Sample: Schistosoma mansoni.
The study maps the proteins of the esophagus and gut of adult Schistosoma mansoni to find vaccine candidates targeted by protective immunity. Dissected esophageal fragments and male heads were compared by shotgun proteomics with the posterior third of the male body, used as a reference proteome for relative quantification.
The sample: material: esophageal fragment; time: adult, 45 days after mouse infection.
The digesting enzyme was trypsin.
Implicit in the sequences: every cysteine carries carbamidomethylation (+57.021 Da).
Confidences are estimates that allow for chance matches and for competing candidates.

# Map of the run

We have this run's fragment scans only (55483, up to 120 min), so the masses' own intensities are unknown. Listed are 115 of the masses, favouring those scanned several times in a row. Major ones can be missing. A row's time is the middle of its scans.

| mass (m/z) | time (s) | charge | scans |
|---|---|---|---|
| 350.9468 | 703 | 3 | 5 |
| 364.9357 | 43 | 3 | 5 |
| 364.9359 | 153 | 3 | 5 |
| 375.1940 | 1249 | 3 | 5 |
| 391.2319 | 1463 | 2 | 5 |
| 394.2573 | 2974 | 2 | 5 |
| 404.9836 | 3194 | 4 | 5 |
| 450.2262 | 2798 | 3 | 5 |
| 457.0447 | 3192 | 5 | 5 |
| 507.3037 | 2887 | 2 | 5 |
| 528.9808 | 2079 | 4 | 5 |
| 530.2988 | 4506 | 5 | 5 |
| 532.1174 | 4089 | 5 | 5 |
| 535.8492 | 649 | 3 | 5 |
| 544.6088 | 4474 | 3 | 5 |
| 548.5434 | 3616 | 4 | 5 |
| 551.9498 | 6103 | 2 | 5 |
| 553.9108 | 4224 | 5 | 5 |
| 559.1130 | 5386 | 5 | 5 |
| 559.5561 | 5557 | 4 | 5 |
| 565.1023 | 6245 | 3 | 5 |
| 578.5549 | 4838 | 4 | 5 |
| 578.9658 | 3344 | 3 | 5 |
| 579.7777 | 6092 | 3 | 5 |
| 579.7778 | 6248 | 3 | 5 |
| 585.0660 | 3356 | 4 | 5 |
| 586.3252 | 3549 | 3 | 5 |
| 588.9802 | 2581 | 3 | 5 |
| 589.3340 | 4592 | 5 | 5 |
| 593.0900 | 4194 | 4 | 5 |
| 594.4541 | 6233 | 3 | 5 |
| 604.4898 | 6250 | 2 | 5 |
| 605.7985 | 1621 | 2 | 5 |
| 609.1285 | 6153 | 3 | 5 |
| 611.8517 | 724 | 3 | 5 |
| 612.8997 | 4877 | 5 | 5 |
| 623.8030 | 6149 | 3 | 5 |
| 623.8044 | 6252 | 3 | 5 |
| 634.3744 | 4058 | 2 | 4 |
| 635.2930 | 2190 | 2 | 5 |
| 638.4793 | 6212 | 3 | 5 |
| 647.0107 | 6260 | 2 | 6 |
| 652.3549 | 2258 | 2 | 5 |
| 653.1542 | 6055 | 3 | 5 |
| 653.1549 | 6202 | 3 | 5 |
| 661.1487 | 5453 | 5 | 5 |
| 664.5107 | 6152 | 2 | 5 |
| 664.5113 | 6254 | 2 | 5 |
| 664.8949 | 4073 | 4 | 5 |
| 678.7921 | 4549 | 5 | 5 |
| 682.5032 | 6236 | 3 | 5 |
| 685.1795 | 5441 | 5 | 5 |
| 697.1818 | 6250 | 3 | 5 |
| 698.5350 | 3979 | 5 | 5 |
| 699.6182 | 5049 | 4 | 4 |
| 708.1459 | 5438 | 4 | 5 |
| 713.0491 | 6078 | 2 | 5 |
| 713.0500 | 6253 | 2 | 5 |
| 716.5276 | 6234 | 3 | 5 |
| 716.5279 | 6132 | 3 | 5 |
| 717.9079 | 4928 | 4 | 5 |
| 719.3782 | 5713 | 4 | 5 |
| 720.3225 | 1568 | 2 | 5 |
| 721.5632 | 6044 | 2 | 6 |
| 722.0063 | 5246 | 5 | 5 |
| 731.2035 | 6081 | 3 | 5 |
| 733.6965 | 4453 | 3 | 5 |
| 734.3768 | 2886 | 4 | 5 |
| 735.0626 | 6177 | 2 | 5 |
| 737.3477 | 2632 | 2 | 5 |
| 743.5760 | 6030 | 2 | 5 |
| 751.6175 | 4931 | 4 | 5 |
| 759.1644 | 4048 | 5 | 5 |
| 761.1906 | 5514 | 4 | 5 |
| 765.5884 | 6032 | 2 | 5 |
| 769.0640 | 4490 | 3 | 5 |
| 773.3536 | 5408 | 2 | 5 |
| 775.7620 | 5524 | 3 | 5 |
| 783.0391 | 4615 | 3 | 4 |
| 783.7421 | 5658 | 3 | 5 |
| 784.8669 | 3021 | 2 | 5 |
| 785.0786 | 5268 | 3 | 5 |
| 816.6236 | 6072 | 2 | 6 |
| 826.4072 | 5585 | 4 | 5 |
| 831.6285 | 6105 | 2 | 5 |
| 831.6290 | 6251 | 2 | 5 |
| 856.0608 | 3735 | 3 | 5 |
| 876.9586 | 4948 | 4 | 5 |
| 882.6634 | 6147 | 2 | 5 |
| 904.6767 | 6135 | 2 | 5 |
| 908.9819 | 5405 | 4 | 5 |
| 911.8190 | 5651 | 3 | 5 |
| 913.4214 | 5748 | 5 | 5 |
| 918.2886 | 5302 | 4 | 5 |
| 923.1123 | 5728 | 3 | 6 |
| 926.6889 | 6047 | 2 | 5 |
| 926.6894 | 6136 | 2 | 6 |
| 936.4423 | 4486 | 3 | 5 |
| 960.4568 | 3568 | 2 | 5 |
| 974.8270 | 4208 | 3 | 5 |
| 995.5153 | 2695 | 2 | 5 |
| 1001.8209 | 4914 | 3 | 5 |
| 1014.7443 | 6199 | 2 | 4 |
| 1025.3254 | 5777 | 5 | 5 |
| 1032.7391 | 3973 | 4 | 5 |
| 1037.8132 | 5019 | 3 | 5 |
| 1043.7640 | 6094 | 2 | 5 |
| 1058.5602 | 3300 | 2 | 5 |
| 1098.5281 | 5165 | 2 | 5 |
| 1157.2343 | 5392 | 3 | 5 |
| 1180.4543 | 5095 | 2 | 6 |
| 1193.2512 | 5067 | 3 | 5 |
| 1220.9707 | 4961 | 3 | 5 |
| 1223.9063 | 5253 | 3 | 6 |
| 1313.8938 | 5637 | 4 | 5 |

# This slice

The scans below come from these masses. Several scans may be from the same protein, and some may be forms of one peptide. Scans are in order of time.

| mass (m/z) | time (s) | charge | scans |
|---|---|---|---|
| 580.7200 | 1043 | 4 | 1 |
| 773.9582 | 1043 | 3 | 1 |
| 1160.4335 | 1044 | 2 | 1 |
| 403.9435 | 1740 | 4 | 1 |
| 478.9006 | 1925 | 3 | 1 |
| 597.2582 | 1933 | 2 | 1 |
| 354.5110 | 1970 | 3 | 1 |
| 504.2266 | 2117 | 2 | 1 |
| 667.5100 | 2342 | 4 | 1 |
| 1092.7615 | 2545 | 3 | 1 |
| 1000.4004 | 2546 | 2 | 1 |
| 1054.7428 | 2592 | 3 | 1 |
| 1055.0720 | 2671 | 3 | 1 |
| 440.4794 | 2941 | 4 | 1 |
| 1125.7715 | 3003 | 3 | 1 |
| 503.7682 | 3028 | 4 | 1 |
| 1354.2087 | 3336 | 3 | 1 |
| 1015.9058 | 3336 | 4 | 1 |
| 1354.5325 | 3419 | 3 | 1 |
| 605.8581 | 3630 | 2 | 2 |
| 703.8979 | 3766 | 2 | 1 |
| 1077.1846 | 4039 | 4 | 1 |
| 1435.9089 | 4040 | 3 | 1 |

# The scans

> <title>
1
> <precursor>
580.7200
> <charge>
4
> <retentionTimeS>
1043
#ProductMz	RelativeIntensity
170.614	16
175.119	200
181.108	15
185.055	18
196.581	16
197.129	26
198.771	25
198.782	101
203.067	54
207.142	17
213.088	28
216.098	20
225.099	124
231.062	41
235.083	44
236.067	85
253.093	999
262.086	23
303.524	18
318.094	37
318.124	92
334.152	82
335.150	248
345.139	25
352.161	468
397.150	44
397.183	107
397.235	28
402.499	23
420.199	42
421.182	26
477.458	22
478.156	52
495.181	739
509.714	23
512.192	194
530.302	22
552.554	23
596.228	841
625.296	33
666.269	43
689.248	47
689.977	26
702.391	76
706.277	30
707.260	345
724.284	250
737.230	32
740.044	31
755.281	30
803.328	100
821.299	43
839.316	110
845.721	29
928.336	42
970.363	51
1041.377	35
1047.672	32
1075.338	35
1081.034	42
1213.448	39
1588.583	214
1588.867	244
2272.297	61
Ions assigned: 175.119 y1 | 335.150 y2 | 495.181 y3 | 596.228 y4 | 724.284 y5 | 839.316 y6 | 1041.377 y8 | 253.093 b2 | 352.161 b3 | 512.192 b4 | 666.269 b6 | 803.328 b7 | 509.714 b9++ | 318.124 y2-NH3 | 478.156 y3-NH3 | 706.277 y5-H2O | 707.260 y5-NH3 | 821.299 y6-H2O | 235.083 b2-H2O | 334.152 b3-H2O | 225.099 a2 | 185.055 internal-SD-H2O | 203.067 internal-SD | 216.098 internal-QS | 231.062 internal-DD | 262.086 internal-TC | 318.094 internal-SDD | 345.139 internal-DQT | 420.199 internal-PGHQ
Sequence: DHVCPGHQSTCSDDQTCCR 99%
From: Putative granulin (A0A3Q0KSR3)

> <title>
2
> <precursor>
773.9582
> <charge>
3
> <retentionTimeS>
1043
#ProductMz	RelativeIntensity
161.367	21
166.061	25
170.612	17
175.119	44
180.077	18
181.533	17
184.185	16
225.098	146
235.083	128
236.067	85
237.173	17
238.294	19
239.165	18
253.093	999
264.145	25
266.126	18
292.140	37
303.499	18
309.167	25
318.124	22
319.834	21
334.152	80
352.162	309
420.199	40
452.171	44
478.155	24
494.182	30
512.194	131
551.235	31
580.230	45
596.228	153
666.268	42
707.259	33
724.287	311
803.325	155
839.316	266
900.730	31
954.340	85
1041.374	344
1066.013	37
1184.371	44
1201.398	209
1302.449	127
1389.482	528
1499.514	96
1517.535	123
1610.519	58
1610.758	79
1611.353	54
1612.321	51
The same neutral mass as scan 1, at another charge and at about the same time. The peaks in common include scan 1's b4, b6, b7, y1, y4, y5, y6 and y8.
Ions assigned: 175.119 y1 | 596.228 y4 | 724.287 y5 | 839.316 y6 | 954.340 y7 | 1041.374 y8 | 1201.398 y9 | 1302.449 y10 | 1389.482 y11 | 1517.535 y12 | 253.093 b2 | 352.162 b3 | 512.194 b4 | 666.268 b6 | 803.325 b7 | 318.124 y2-NH3 | 478.155 y3-NH3 | 707.259 y5-NH3 | 1184.371 y9-NH3 | 235.083 b2-H2O | 334.152 b3-H2O | 494.182 b4-H2O | 551.235 b10-H2O++ | 225.098 a2 | 266.126 internal-HQ | 292.140 internal-PGH | 420.199 internal-PGHQ | 452.171 internal-CPGH
Sequence: DHVCPGHQSTCSDDQTCCR 99%
From: Putative granulin (A0A3Q0KSR3)

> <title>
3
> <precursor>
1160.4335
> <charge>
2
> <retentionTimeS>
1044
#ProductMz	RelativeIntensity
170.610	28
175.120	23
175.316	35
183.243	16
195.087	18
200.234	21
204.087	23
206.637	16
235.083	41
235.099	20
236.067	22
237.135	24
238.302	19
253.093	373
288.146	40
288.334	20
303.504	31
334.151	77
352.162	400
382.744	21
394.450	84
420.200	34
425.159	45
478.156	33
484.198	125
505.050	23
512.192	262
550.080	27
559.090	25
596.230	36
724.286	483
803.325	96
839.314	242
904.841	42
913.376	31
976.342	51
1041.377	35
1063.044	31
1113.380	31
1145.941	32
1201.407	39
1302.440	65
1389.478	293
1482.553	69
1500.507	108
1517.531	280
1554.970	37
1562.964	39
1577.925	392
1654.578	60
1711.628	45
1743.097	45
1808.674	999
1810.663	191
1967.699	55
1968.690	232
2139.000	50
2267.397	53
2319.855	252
Same neutral mass as scan 2, at another charge and at about the same time. Shared peaks include that scan's y4, y5, y6, y8, y9, y10, y11 and y12.
Ions assigned: 175.120 y1 | 596.230 y4 | 724.286 y5 | 839.314 y6 | 1041.377 y8 | 1201.407 y9 | 1302.440 y10 | 1389.478 y11 | 1517.531 y12 | 1654.578 y13 | 1711.628 y14 | 1808.674 y15 | 904.841 y15++ | 1968.690 y16 | 253.093 b2 | 352.162 b3 | 512.192 b4 | 803.325 b7 | 478.156 y3-NH3 | 1500.507 y12-NH3 | 976.342 y16-NH3++ | 235.083 b2-H2O | 334.151 b3-H2O | 913.376 b8-H2O | 1967.699 b17-H2O | 484.198 a4 | 2319.855 precursor | 195.087 internal-GH | 237.135 internal-HV | 420.200 internal-PGHQ
Sequence: DHVCPGHQSTCSDDQTCCR 99%
From: Putative granulin (A0A3Q0KSR3)

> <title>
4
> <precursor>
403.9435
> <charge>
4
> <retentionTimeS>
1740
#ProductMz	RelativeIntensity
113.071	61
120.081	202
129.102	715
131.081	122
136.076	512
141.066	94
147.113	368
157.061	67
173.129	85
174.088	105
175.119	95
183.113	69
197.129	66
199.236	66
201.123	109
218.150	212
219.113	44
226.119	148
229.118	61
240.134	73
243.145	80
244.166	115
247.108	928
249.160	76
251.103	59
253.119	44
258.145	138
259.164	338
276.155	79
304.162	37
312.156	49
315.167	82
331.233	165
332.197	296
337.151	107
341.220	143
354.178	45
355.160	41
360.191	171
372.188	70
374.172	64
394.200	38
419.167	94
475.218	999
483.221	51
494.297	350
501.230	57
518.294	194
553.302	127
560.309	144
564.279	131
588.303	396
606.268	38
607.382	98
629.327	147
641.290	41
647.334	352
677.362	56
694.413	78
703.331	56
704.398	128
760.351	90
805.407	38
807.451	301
Ions assigned: 175.119 y1 | 304.162 y2 | 641.290 y11++ | 332.197 b3 | 704.398 b7 | 120.081 immonium F
Sequence: FIASALTMDTEEER 45% / MVADADKYKAEDEK 5%
From: Amiloride-sensitive sodium channel,putative (A0A3Q0KTE1), if the peptide is right

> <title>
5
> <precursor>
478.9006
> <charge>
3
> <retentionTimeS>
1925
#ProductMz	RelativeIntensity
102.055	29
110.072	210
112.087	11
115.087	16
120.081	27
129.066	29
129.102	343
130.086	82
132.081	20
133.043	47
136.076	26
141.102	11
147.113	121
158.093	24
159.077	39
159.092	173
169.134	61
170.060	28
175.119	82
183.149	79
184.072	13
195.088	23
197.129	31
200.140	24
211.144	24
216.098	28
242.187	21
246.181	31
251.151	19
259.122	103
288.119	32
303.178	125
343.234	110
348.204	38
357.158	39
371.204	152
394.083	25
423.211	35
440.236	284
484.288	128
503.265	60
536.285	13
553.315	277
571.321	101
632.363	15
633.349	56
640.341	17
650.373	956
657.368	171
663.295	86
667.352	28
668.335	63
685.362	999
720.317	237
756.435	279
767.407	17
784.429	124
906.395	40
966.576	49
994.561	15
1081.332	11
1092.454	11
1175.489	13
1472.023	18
Ions assigned: 147.113 y1 | 246.181 y2 | 503.265 y4 | 663.295 y5 | 720.317 y6 | 906.395 y7 | 242.187 b2 | 343.234 b3 | 1092.454 b9 | 129.102 y1-H2O | 130.086 y1-NH3 | 1175.489 y10-H2O | 102.055 immonium E | 133.043 immonium C(cam) | 159.092 immonium W
Sequence: LKTGEWGCCPVK 99%
From: Putative granulin (A0A3Q0KSR3)
Likely co-fragmented peptide: RVDISNVPLHGAR, 3+, precursor 478.60. Ions: 175.119 y1 | 303.178 y3 | 371.204 b3 | 440.236 y4 | 484.288 b4 | 571.321 b5 | 650.373 y6 | 685.362 b6 | 784.429 b7 | 994.561 b9

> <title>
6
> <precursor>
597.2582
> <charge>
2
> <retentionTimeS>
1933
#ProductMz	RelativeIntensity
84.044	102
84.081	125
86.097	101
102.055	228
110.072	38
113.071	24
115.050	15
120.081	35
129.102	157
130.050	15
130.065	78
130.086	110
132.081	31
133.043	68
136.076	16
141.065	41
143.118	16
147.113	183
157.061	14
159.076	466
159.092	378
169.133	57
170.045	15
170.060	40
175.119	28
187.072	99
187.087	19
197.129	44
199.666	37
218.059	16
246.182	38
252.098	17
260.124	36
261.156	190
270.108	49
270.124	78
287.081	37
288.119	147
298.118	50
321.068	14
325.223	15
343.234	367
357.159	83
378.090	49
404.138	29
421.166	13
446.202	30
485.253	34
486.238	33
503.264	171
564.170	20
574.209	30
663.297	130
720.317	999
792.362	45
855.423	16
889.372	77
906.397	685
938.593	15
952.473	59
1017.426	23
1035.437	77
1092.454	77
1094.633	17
Relative to scan 5, this peptide measures about 241.18 Da lighter. Shared peaks include scan 5's y1, y2, y4, y5, y6 and y7.
Ions assigned: 147.113 y1 | 246.182 y2 | 343.234 y3 | 503.264 y4 | 663.297 y5 | 720.317 y6 | 906.397 y7 | 1035.437 y8 | 1092.454 y9 | 159.076 b2 | 288.119 b3 | 129.102 y1-H2O | 130.086 y1-NH3 | 325.223 y3-H2O | 485.253 y4-H2O | 486.238 y4-NH3 | 889.372 y7-NH3 | 1017.426 y8-H2O | 141.065 b2-H2O | 270.108 b3-H2O | 260.124 a3 | 169.133 internal-PV-CO | 187.072 internal-GE | 197.129 internal-PV | 218.059 internal-GC | 321.068 internal-CC | 357.159 internal-CPV | 378.090 internal-GCC | 404.138 internal-WGC | 564.170 internal-WGCC | 84.044 immonium E-H2O | 84.081 immonium K-NH3 | 102.055 immonium E | 133.043 immonium C(cam) | 159.092 immonium W
Sequence: TGEWGCCPVK 99%
From: Putative granulin (A0A3Q0KSR3)

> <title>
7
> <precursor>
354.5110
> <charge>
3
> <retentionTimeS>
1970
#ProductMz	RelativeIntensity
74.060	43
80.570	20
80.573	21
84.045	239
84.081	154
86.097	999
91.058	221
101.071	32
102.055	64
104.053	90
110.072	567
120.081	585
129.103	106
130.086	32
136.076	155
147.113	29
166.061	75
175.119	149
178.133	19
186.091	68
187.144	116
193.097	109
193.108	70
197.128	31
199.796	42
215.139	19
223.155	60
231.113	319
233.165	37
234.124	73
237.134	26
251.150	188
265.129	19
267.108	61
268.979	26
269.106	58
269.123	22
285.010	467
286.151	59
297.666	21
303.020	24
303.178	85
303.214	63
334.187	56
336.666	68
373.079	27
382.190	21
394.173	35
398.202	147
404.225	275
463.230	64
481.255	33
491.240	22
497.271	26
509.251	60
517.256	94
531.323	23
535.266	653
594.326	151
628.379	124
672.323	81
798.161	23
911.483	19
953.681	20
Ions assigned: 175.119 y1 | 303.178 y2 | 404.225 y3 | 535.266 y4 | 672.323 y5 | 336.666 y5++ | 286.151 y2-NH3 | 517.256 y4-H2O | 509.251 b4-H2O | 102.055 a1 | 223.155 internal-LH-CO | 251.150 internal-LH | 269.106 internal-HM | 382.190 internal-LHM | 74.060 immonium T | 84.045 immonium E-H2O | 86.097 immonium L/I | 101.071 immonium Q | 104.053 immonium M | 110.072 immonium H | 120.081 immonium F
Sequence: EFLHMTQR 99%
From: Large ribosomal subunit protein eL38 (A0A5K4FC25)

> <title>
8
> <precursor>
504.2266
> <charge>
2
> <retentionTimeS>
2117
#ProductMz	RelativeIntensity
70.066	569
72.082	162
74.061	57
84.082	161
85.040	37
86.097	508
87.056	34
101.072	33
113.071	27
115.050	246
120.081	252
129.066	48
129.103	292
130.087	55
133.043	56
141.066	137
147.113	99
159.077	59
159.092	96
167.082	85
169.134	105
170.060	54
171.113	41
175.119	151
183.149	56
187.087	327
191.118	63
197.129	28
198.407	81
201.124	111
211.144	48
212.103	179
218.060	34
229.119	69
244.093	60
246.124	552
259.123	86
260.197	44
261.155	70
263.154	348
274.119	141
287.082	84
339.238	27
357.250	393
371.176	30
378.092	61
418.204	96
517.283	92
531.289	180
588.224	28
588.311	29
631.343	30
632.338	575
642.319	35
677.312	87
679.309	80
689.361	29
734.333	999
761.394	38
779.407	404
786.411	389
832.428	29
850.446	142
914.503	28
Ions assigned: 147.113 y1 | 260.197 y2 | 357.250 y3 | 517.283 y4 | 677.312 y5 | 734.333 y6 | 274.119 b2 | 129.103 y1-H2O | 130.087 y1-NH3 | 339.238 y3-H2O | 246.124 a2 | 371.176 internal-CPL | 378.092 internal-GCC | 70.066 immonium P | 84.082 immonium K-NH3 | 86.097 immonium L/I | 133.043 immonium C(cam) | 159.092 immonium W
Sequence: SWGCCPLK 99%
From: Putative granulin (A0A3Q0KSR3)
Likely co-fragmented peptide: GTAFTLNER, 2+, precursor 504.76. Ions: 159.077 b2 | 175.119 y1 | 418.204 y3 | 531.289 y4 | 632.338 y5 | 779.407 y6 | 850.446 y7

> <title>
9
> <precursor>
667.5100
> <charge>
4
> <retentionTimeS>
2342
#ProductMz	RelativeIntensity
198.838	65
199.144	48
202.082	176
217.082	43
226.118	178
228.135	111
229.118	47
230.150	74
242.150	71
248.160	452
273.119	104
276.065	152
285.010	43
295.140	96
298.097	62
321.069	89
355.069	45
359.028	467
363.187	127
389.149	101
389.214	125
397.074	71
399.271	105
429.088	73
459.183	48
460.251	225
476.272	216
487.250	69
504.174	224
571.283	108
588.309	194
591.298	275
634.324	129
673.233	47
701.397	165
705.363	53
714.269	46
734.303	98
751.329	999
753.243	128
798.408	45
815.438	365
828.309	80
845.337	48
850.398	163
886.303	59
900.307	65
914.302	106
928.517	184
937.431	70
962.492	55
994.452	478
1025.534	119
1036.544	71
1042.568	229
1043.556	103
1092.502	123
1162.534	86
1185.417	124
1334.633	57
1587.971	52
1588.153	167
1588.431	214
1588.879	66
Ions assigned: 248.160 y2 | 363.187 y3 | 476.272 y4 | 591.298 y5 | 751.329 y6 | 850.398 y7 | 937.431 y8 | 994.452 y9 | 1162.534 y11 | 1185.417 b10 | 673.233 b11++ | 753.243 b12++ | 230.150 y2-H2O | 734.303 y6-NH3 | 900.307 b16-H2O++ | 226.118 internal-PAG | 389.149 internal-CDL | 504.174 internal-CDLD
Sequence: N(+0.98)GVCCGDHFHCCPAGSVCDLDTK 85%
From: Putative granulin (A0A3Q0KSR3)

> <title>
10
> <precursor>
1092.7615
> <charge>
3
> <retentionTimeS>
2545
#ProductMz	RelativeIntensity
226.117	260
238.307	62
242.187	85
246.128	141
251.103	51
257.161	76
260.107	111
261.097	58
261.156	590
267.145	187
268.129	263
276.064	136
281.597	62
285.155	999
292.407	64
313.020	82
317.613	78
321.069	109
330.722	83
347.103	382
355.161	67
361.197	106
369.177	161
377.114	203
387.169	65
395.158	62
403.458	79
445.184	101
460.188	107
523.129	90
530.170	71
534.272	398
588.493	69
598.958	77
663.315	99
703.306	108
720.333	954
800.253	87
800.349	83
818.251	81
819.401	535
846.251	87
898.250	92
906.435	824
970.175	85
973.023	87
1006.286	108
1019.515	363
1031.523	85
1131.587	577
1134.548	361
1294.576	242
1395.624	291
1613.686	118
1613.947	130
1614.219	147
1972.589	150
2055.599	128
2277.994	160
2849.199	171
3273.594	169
Ions assigned: 261.156 y2 | 534.272 y4 | 663.315 y5 | 720.333 y6 | 819.401 y7 | 906.435 y8 | 1019.515 y9 | 1134.548 y10 | 1294.576 y11 | 1395.624 y12 | 285.155 b3 | 445.184 b4 | 703.306 y6-NH3 | 267.145 b3-H2O | 268.129 b3-NH3 | 257.161 a3 | 242.187 internal-IK | 260.107 internal-VC | 276.064 internal-CD | 321.069 internal-CC | 347.103 internal-GEC | 377.114 internal-TCD | 460.188 internal-GECI | 523.129 internal-CCSD
Sequence: NAVCCSDGEHCCPNGYTCDLSVGECIKN 90%
From: Putative granulin (A0A3Q0KSR3)

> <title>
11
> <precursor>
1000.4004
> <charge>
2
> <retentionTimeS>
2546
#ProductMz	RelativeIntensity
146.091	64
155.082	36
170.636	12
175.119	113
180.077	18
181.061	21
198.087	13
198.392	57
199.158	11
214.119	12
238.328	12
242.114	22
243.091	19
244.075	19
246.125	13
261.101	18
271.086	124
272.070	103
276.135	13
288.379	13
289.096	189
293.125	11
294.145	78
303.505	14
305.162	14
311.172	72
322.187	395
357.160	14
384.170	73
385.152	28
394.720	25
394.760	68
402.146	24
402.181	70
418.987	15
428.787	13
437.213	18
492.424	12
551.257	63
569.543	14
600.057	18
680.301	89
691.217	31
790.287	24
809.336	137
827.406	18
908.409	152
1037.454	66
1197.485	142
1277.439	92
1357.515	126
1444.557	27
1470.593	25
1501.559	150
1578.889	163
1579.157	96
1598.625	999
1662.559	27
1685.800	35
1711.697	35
Ions assigned: 175.119 y1 | 322.187 y2 | 437.213 y3 | 551.257 y4 | 680.301 y5 | 809.336 y6 | 908.409 y7 | 1037.454 y8 | 1197.485 y9 | 1357.515 y10 | 1444.557 y11 | 1501.559 y12 | 1598.625 y13 | 1711.697 y14 | 289.096 b2 | 402.181 b3 | 305.162 y2-NH3 | 271.086 b2-H2O | 272.070 b2-NH3 | 384.170 b3-H2O | 385.152 b3-NH3 | 261.101 a2 | 155.082 internal-PG | 242.114 internal-PGS | 402.146 internal-PGSC | 691.217 internal-PGSCCE
Sequence: QCLPGSCCEVEENDFR 99%
From: Putative granulin (A0A3Q0KSR3)

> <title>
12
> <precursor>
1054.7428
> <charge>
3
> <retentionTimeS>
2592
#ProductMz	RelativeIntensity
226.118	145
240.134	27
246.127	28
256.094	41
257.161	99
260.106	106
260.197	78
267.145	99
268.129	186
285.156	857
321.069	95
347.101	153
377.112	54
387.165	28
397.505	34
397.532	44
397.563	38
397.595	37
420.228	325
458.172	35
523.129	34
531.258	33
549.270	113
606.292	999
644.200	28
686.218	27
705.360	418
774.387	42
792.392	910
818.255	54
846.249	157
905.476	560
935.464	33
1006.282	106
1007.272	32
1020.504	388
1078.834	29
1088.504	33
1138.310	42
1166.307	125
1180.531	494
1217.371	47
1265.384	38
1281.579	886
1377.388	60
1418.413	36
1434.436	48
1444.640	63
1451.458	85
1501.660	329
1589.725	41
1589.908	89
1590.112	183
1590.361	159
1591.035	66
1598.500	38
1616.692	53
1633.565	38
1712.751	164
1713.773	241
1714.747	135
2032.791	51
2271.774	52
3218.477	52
Relative to scan 10, this peptide measures about 114.06 Da lighter. Shared peaks include scan 10's b3. Shifted by that mass: scan 10's y5 to 549.270 (y4 here), y6 to 606.292 (y5 here), y7 to 705.360 (y6 here), y8 to 792.392 (y7 here), y9 to 905.476 (y8 here).
Ions assigned: 260.197 y2 | 420.228 y3 | 549.270 y4 | 606.292 y5 | 705.360 y6 | 792.392 y7 | 905.476 y8 | 1020.504 y9 | 1180.531 y10 | 1281.579 y11 | 1444.640 y12 | 1501.660 y13 | 1712.751 y15 | 285.156 b3 | 531.258 y4-H2O | 774.387 y7-H2O | 267.145 b3-H2O | 268.129 b3-NH3 | 257.161 a3 | 260.106 internal-VC | 321.069 internal-CC | 347.101 internal-GEC | 377.112 internal-TCD | 523.129 internal-CCSD
Sequence: NAVCCSDGEHCCPNGYTCDLSVGECIK 99%
From: Putative granulin (A0A3Q0KSR3)

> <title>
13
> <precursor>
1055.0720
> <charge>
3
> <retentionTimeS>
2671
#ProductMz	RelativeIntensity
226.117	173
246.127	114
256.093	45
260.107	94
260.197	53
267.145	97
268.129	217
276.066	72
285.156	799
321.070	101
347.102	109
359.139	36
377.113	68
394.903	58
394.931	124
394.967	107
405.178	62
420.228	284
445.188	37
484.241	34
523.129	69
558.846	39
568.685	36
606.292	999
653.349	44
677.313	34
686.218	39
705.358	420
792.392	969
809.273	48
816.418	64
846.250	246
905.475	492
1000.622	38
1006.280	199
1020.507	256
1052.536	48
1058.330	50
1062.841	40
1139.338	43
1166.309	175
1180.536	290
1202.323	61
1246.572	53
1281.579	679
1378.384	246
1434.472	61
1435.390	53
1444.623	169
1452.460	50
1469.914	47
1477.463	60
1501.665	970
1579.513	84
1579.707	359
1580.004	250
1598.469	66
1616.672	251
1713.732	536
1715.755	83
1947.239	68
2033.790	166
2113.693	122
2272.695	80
Compared with scan 12, the neutral mass is about 0.99 Da heavier. Shared peaks include that scan's y6, y7, y8, y9, y10, y11, y12 and y13. Shifted by that mass: that scan's y15 to 1713.732.
Ions assigned: 260.197 y2 | 420.228 y3 | 606.292 y5 | 705.358 y6 | 792.392 y7 | 905.475 y8 | 1020.507 y9 | 1180.536 y10 | 1281.579 y11 | 1444.623 y12 | 1501.665 y13 | 1616.672 y14 | 1713.732 y15 | 2033.790 y17 | 285.156 b3 | 445.188 b4 | 267.145 b3-H2O | 268.129 b3-NH3 | 260.107 internal-VC | 276.066 internal-CD | 321.070 internal-CC | 347.102 internal-GEC | 377.113 internal-TCD | 523.129 internal-CCSD
Sequence: NAVCCSDGEHCCPN(+0.98)GYTCDLSVGECIK 98%
From: Putative granulin (A0A3Q0KSR3)

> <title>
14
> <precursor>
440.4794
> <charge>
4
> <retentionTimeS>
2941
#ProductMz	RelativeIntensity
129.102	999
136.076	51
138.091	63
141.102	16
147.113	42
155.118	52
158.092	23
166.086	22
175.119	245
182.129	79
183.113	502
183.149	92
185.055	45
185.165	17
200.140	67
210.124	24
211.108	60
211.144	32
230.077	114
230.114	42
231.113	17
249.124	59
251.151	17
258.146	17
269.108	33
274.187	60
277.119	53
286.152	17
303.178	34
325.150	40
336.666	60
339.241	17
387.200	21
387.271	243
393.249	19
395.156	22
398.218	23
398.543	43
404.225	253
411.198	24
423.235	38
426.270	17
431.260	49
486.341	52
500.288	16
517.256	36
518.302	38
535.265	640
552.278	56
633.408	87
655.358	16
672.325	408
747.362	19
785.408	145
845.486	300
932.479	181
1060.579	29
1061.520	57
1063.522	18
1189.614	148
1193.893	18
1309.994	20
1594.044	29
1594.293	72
Relative to scan 7, the neutral mass is about 697.38 Da heavier. The peaks in common include that scan's y1, y2, y3, y4, y5 and y5++.
Ions assigned: 175.119 y1 | 303.178 y2 | 404.225 y3 | 535.265 y4 | 672.325 y5 | 336.666 y5++ | 785.408 y6 | 932.479 y7 | 1061.520 y8 | 1189.614 y9 | 158.092 y1-NH3 | 286.152 y2-NH3 | 387.200 y3-NH3 | 517.256 y4-H2O | 210.124 b2-H2O | 211.108 b2-NH3 | 325.150 b3-H2O | 552.278 b5-H2O | 200.140 a2 | 230.077 internal-DN | 230.114 internal-TQ | 249.124 internal-EF-CO | 251.151 internal-LH | 258.146 internal-KE | 269.108 internal-HM | 277.119 internal-EF | 398.218 internal-FLH
Sequence: QVDNIKEFLHMTQR 99%
From: Large ribosomal subunit protein eL38 (A0A5K4FC25)

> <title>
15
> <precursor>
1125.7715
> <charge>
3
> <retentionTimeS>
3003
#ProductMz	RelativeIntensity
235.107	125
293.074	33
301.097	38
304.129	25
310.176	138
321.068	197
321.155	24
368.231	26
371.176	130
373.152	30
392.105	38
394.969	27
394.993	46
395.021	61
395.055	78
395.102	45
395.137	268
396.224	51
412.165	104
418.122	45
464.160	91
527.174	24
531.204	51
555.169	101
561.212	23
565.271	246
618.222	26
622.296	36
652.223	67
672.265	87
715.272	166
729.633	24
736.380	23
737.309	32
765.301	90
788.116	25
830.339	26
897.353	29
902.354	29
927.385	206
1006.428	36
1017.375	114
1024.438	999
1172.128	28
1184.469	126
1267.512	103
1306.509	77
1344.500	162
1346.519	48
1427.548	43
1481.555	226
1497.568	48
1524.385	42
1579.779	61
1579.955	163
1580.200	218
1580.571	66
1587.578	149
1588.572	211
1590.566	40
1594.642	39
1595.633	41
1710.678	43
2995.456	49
Ions assigned: 310.176 y2 | 672.265 y5 | 830.339 y7 | 927.385 y8 | 1024.438 y9 | 1184.469 y10 | 1344.500 y11 | 1481.555 y12 | 1594.642 y13 | 235.107 b2 | 395.137 b3 | 555.169 b4 | 652.223 b5 | 765.301 b6 | 1006.428 y9-H2O | 527.174 a4 | 737.309 a6 | 293.074 internal-CC-CO | 321.068 internal-CC | 371.176 internal-CPI | 392.105 internal-ACC | 396.224 internal-IPNA | 412.165 internal-CPPG | 418.122 internal-CCP | 531.204 internal-CCPI | 618.222 internal-PGTSCD | 1595.633 y13 iso1
Sequence: YACCPIPNAICCADDIHCCPPGTSCDYK 99%
From: Putative granulin (A0A3Q0KSR3)

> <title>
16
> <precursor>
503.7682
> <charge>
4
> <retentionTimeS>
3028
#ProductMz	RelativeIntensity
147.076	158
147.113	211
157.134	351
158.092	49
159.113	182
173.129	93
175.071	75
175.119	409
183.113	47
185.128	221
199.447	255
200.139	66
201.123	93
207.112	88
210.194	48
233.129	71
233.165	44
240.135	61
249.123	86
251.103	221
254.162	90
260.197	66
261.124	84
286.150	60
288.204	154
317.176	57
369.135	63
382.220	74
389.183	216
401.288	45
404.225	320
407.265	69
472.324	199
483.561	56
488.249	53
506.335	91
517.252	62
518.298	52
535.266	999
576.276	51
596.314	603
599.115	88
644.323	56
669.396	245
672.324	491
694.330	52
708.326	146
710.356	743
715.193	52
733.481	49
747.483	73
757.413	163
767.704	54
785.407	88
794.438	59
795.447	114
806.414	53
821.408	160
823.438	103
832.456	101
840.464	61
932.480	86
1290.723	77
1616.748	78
Relative to scan 14, this peptide measures about 253.16 Da heavier. Recurring here: that scan's y1, y3, y4, y5, y6 and y7.
Ions assigned: 175.119 y1 | 404.225 y3 | 535.266 y4 | 672.324 y5 | 785.407 y6 | 932.480 y7 | 254.162 b2 | 382.220 b3 | 596.314 b5 | 710.356 b6 | 823.438 b7 | 158.092 y1-NH3 | 286.150 y2-NH3 | 517.252 y4-H2O | 806.414 b7-NH3 | 795.447 a7 | 518.298 internal-IKEF
Sequence: PRQVDNIKEFLHMTQR 99%
From: Large ribosomal subunit protein eL38 (A0A5K4FC25)

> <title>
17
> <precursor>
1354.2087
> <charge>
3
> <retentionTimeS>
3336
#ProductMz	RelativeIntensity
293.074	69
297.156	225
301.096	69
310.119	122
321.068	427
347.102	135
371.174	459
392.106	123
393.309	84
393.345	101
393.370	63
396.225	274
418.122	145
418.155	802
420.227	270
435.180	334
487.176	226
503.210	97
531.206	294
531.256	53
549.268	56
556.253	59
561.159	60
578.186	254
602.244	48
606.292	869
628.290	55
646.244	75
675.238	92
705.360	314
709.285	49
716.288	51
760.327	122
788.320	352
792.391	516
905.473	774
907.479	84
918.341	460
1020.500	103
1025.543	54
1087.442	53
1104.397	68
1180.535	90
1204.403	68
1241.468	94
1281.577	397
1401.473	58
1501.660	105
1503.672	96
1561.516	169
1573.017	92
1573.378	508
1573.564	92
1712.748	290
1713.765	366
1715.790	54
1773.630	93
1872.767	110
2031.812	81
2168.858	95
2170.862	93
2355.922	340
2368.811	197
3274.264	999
Ions assigned: 420.227 y3 | 549.268 y4 | 606.292 y5 | 705.360 y6 | 792.391 y7 | 905.473 y8 | 1020.500 y9 | 1180.535 y10 | 1281.577 y11 | 1501.660 y13 | 1712.748 y15 | 1872.767 y16 | 2355.922 y20 | 418.155 b3 | 578.186 b4 | 675.238 b5 | 788.320 b6 | 531.256 y4-H2O | 760.327 a6 | 293.074 internal-CC-CO | 297.156 internal-PQA | 321.068 internal-CC | 347.102 internal-GEC | 371.174 internal-CPI | 392.106 internal-ACC | 396.225 internal-PQAV | 418.122 internal-CCP | 531.206 internal-CCPI | 556.253 internal-PQAVC | 716.288 internal-PQAVCC | 1713.765 y15 iso1
Sequence: WACCPIPQAVCCSDGEHCCPNGYTCDLSVGECIK 99%
From: a variant or close relative of Putative granulin (A0A3Q0KSR3)

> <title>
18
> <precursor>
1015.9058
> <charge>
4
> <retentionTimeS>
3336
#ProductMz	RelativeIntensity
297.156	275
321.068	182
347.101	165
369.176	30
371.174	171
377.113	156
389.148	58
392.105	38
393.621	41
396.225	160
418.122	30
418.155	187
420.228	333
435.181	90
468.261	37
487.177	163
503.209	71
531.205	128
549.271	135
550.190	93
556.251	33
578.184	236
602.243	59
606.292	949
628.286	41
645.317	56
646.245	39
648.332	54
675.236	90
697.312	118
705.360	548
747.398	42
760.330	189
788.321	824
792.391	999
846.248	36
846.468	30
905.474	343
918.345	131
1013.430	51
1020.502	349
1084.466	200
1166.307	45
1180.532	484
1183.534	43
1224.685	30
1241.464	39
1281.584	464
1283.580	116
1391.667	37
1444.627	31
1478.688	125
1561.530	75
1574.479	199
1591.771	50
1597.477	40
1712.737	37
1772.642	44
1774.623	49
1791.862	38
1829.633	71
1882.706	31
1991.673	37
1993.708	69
Same neutral mass as scan 17, in a different charge state and at about the same time. The peaks in common include that scan's y4, y5, y6, y7, y8, y9, y10 and y11.
Ions assigned: 420.228 y3 | 549.271 y4 | 606.292 y5 | 705.360 y6 | 792.391 y7 | 905.474 y8 | 1020.502 y9 | 1180.532 y10 | 1281.584 y11 | 418.155 b3 | 578.184 b4 | 675.236 b5 | 788.321 b6 | 1013.430 b8 | 1084.466 b9 | 1183.534 b10 | 550.190 a4 | 760.330 a6 | 297.156 internal-PQA | 321.068 internal-CC | 347.101 internal-GEC | 371.174 internal-CPI | 377.113 internal-TCD | 389.148 internal-CDL | 392.105 internal-ACC | 396.225 internal-PQAV | 418.122 internal-CCP | 531.205 internal-CCPI | 556.251 internal-PQAVC
Sequence: WACCPIPQAVCCSDGEHCCPNGYTCDLSVGECIK 99%
From: a variant or close relative of Putative granulin (A0A3Q0KSR3)

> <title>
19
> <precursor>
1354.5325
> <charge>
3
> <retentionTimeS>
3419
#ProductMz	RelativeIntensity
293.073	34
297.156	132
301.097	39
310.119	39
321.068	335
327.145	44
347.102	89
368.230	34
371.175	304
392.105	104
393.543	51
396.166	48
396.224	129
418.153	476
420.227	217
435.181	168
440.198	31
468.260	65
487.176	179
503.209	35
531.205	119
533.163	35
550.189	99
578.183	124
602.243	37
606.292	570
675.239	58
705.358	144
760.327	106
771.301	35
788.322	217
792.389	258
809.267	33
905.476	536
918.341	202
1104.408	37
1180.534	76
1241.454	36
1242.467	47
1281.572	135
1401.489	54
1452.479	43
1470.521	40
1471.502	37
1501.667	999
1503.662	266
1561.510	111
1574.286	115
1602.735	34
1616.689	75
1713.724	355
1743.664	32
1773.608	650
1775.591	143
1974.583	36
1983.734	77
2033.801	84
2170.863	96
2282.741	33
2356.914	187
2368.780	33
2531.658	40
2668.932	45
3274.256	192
Against scan 17, this peptide measures about 0.97 Da heavier. The peaks in common include scan 17's y3, y5, y6, y7, y8, y10, y11 and y13. Shifted by that mass: scan 17's y15 to 1713.724, y20 to 2356.914.
Ions assigned: 420.227 y3 | 606.292 y5 | 705.358 y6 | 792.389 y7 | 905.476 y8 | 1180.534 y10 | 1281.572 y11 | 1501.667 y13 | 1616.689 y14 | 1713.724 y15 | 2033.801 y17 | 2170.863 y18 | 2356.914 y20 | 3274.256 y28 | 418.153 b3 | 578.183 b4 | 675.239 b5 | 788.322 b6 | 550.189 a4 | 760.327 a6 | 293.073 internal-CC-CO | 297.156 internal-PQA | 321.068 internal-CC | 347.102 internal-GEC | 371.175 internal-CPI | 392.105 internal-ACC | 396.224 internal-PQAV | 531.205 internal-CCPI
Sequence: WACCPIPQAVCCSDGEHCCPN(+0.98)GYTCDLSVGECIK 99%
From: a variant or close relative of Putative granulin (A0A3Q0KSR3)

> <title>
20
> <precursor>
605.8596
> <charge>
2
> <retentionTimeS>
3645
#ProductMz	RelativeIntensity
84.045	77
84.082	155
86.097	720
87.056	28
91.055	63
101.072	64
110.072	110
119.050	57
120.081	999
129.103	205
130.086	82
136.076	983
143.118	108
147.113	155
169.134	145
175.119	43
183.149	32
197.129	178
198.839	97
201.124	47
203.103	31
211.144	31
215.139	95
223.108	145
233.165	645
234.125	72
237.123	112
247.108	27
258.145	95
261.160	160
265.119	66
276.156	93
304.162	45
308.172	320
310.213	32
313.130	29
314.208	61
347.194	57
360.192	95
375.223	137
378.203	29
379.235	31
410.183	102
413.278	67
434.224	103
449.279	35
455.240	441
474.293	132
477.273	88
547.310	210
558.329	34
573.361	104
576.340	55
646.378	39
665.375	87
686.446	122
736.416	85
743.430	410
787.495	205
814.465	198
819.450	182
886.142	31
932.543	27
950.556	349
Ions assigned: 147.113 y1 | 276.156 y2 | 375.223 y3 | 474.293 y4 | 573.361 y5 | 686.446 y6 | 787.495 y7 | 950.556 y8 | 261.160 b2 | 129.103 y1-H2O | 130.086 y1-NH3 | 258.145 y2-H2O | 932.543 y8-H2O | 233.165 a2 | 197.129 internal-TL-H2O | 215.139 internal-TL | 237.123 internal-YT-CO | 247.108 internal-YT-H2O | 265.119 internal-YT | 314.208 internal-TLV | 360.192 internal-LYT-H2O | 378.203 internal-LYT | 413.278 internal-TLVV | 477.273 internal-YTLV | 84.045 immonium E-H2O | 84.082 immonium K-NH3 | 86.097 immonium L/I | 120.081 immonium F | 136.076 immonium Y
Sequence: FLYTLVVVEK 99%
From: Large ribosomal subunit protein eL38 (A0A5K4FC25)

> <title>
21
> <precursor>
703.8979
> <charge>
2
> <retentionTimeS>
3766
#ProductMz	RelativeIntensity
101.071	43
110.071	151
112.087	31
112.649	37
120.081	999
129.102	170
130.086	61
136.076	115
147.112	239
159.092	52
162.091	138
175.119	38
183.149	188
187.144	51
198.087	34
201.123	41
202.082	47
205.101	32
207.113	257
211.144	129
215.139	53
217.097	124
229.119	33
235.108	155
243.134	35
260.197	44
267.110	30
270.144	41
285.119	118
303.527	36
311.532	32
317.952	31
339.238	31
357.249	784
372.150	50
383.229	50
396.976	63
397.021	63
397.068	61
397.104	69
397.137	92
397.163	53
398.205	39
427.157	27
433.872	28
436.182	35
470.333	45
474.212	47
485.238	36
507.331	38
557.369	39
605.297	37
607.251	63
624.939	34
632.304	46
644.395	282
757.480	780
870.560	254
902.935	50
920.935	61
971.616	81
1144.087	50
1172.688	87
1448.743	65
Ions assigned: 147.112 y1 | 260.197 y2 | 357.249 y3 | 470.333 y4 | 557.369 y5 | 644.395 y6 | 757.480 y7 | 870.560 y8 | 971.616 y9 | 1172.688 y11 | 235.108 b2 | 436.182 b4 | 129.102 y1-H2O | 130.086 y1-NH3 | 339.238 y3-H2O | 217.097 b2-H2O | 632.304 b6-H2O | 207.113 a2 | 183.149 internal-LP-CO | 187.144 internal-TI-CO | 201.123 internal-LS | 202.082 internal-SN | 211.144 internal-LP | 215.139 internal-TI | 120.081 immonium F
Sequence: FSSNTILSSLPIK 99%
From: Putative granulin (A0A3Q0KSR3)

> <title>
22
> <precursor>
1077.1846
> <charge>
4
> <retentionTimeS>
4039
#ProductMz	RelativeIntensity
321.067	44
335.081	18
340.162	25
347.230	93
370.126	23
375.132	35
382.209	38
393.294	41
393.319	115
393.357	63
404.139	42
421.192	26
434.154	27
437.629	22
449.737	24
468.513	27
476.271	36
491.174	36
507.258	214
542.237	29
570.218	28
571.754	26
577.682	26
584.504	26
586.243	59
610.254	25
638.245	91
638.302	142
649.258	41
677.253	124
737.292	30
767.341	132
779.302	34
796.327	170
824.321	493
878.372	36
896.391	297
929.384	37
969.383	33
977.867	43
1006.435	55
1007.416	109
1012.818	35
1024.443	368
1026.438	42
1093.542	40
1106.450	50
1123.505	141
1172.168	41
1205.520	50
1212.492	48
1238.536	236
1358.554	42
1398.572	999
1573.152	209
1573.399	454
Ions assigned: 347.230 y3 | 507.258 y4 | 638.302 y5 | 767.341 y6 | 896.391 y7 | 1024.443 y8 | 1123.505 y9 | 1238.536 y10 | 1398.572 y11 | 404.139 b3 | 677.253 b5 | 824.321 b6 | 1106.450 b9 | 1205.520 b10 | 878.372 y7-H2O | 1006.435 y8-H2O | 1007.416 y8-NH3 | 649.258 a5 | 796.327 a6 | 321.067 internal-CC | 340.162 internal-PQN | 375.132 internal-CDV | 382.209 internal-PNAV | 421.192 internal-CLF | 434.154 internal-CCL | 491.174 internal-GCCL | 542.237 internal-PNAVC
Sequence: WGCCLFPNAVCCSDGIHCCPQNTICDVQEEMCISK 90%
From: Putative granulin (A0A3Q0KSR3)

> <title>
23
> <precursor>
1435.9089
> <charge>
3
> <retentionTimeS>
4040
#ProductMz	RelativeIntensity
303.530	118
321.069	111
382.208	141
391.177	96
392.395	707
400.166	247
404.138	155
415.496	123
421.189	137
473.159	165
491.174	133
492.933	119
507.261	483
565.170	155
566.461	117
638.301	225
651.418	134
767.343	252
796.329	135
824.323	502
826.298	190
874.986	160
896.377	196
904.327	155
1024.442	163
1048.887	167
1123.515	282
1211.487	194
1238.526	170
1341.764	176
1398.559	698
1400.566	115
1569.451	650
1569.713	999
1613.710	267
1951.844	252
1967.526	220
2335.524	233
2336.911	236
Same neutral mass as scan 22, in a different charge state and at about the same time. The peaks in common include scan 22's y4, y5, y6, y7, y8, y9, y10 and y11.
Ions assigned: 507.261 y4 | 638.301 y5 | 767.343 y6 | 896.377 y7 | 1024.442 y8 | 1123.515 y9 | 1238.526 y10 | 1398.559 y11 | 1951.844 y16 | 404.138 b3 | 824.323 b6 | 796.329 a6 | 382.208 internal-PNAV | 421.189 internal-CLF | 491.174 internal-GCCL
Sequence: WGCCLFPNAVCCSDGIHCCPQNTICDVQEEMCISK 90%
From: Putative granulin (A0A3Q0KSR3)

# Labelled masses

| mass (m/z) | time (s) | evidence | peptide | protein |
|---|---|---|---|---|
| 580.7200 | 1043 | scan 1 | DHVCPGHQSTCSDDQTCCR | Putative granulin (A0A3Q0KSR3) |
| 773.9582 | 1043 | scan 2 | DHVCPGHQSTCSDDQTCCR | Putative granulin (A0A3Q0KSR3) |
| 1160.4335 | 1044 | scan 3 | DHVCPGHQSTCSDDQTCCR | Putative granulin (A0A3Q0KSR3) |
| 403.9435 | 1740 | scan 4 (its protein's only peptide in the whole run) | FIASALTMDTEEER (only a guess) | Amiloride-sensitive sodium channel,putative (A0A3Q0KTE1), if the peptide is right (rests on one peptide) |
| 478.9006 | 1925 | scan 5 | LKTGEWGCCPVK | Putative granulin (A0A3Q0KSR3) |
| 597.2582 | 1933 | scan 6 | TGEWGCCPVK | Putative granulin (A0A3Q0KSR3) |
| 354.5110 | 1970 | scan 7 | EFLHMTQR | Large ribosomal subunit protein eL38 (A0A5K4FC25) |
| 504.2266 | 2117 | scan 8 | SWGCCPLK | Putative granulin (A0A3Q0KSR3) |
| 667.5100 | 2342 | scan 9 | N(+0.98)GVCCGDHFHCCPAGSVCDLDTK | Putative granulin (A0A3Q0KSR3) |
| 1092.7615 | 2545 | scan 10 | NAVCCSDGEHCCPNGYTCDLSVGECIKN | Putative granulin (A0A3Q0KSR3) |
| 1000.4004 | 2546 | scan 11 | QCLPGSCCEVEENDFR | Putative granulin (A0A3Q0KSR3) |
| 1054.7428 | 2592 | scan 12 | NAVCCSDGEHCCPNGYTCDLSVGECIK | Putative granulin (A0A3Q0KSR3) |
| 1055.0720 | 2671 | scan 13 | NAVCCSDGEHCCPN(+0.98)GYTCDLSVGECIK | Putative granulin (A0A3Q0KSR3) |
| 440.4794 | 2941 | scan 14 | QVDNIKEFLHMTQR | Large ribosomal subunit protein eL38 (A0A5K4FC25) |
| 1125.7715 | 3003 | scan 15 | YACCPIPNAICCADDIHCCPPGTSCDYK | Putative granulin (A0A3Q0KSR3) |
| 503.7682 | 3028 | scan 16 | PRQVDNIKEFLHMTQR | Large ribosomal subunit protein eL38 (A0A5K4FC25) |
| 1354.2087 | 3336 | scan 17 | WACCPIPQAVCCSDGEHCCPNGYTCDLSVGECIK | a variant or close relative of Putative granulin (A0A3Q0KSR3) |
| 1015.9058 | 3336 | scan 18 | WACCPIPQAVCCSDGEHCCPNGYTCDLSVGECIK | a variant or close relative of Putative granulin (A0A3Q0KSR3) |
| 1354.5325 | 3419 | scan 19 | WACCPIPQAVCCSDGEHCCPN(+0.98)GYTCDLSVGECIK | a variant or close relative of Putative granulin (A0A3Q0KSR3) |
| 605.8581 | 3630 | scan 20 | FLYTLVVVEK | Large ribosomal subunit protein eL38 (A0A5K4FC25) |
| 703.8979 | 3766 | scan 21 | FSSNTILSSLPIK | Putative granulin (A0A3Q0KSR3) |
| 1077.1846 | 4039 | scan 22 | WGCCLFPNAVCCSDGIHCCPQNTICDVQEEMCISK | Putative granulin (A0A3Q0KSR3) |
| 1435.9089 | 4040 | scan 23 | WGCCLFPNAVCCSDGIHCCPQNTICDVQEEMCISK | Putative granulin (A0A3Q0KSR3) |

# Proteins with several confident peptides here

- Scans 1, 2, 3, 5, 6, 8, 9, 10, 11, 12, 13, 15, 17, 18, 19, 21, 22 and 23: 12 peptides of Putative granulin (A0A3Q0KSR3) or of its close relatives.
- Scans 7, 14, 16 and 20: 4 peptides of Large ribosomal subunit protein eL38 (A0A5K4FC25). These scans cover residues 2-17 and 41-50 of its 69 residues.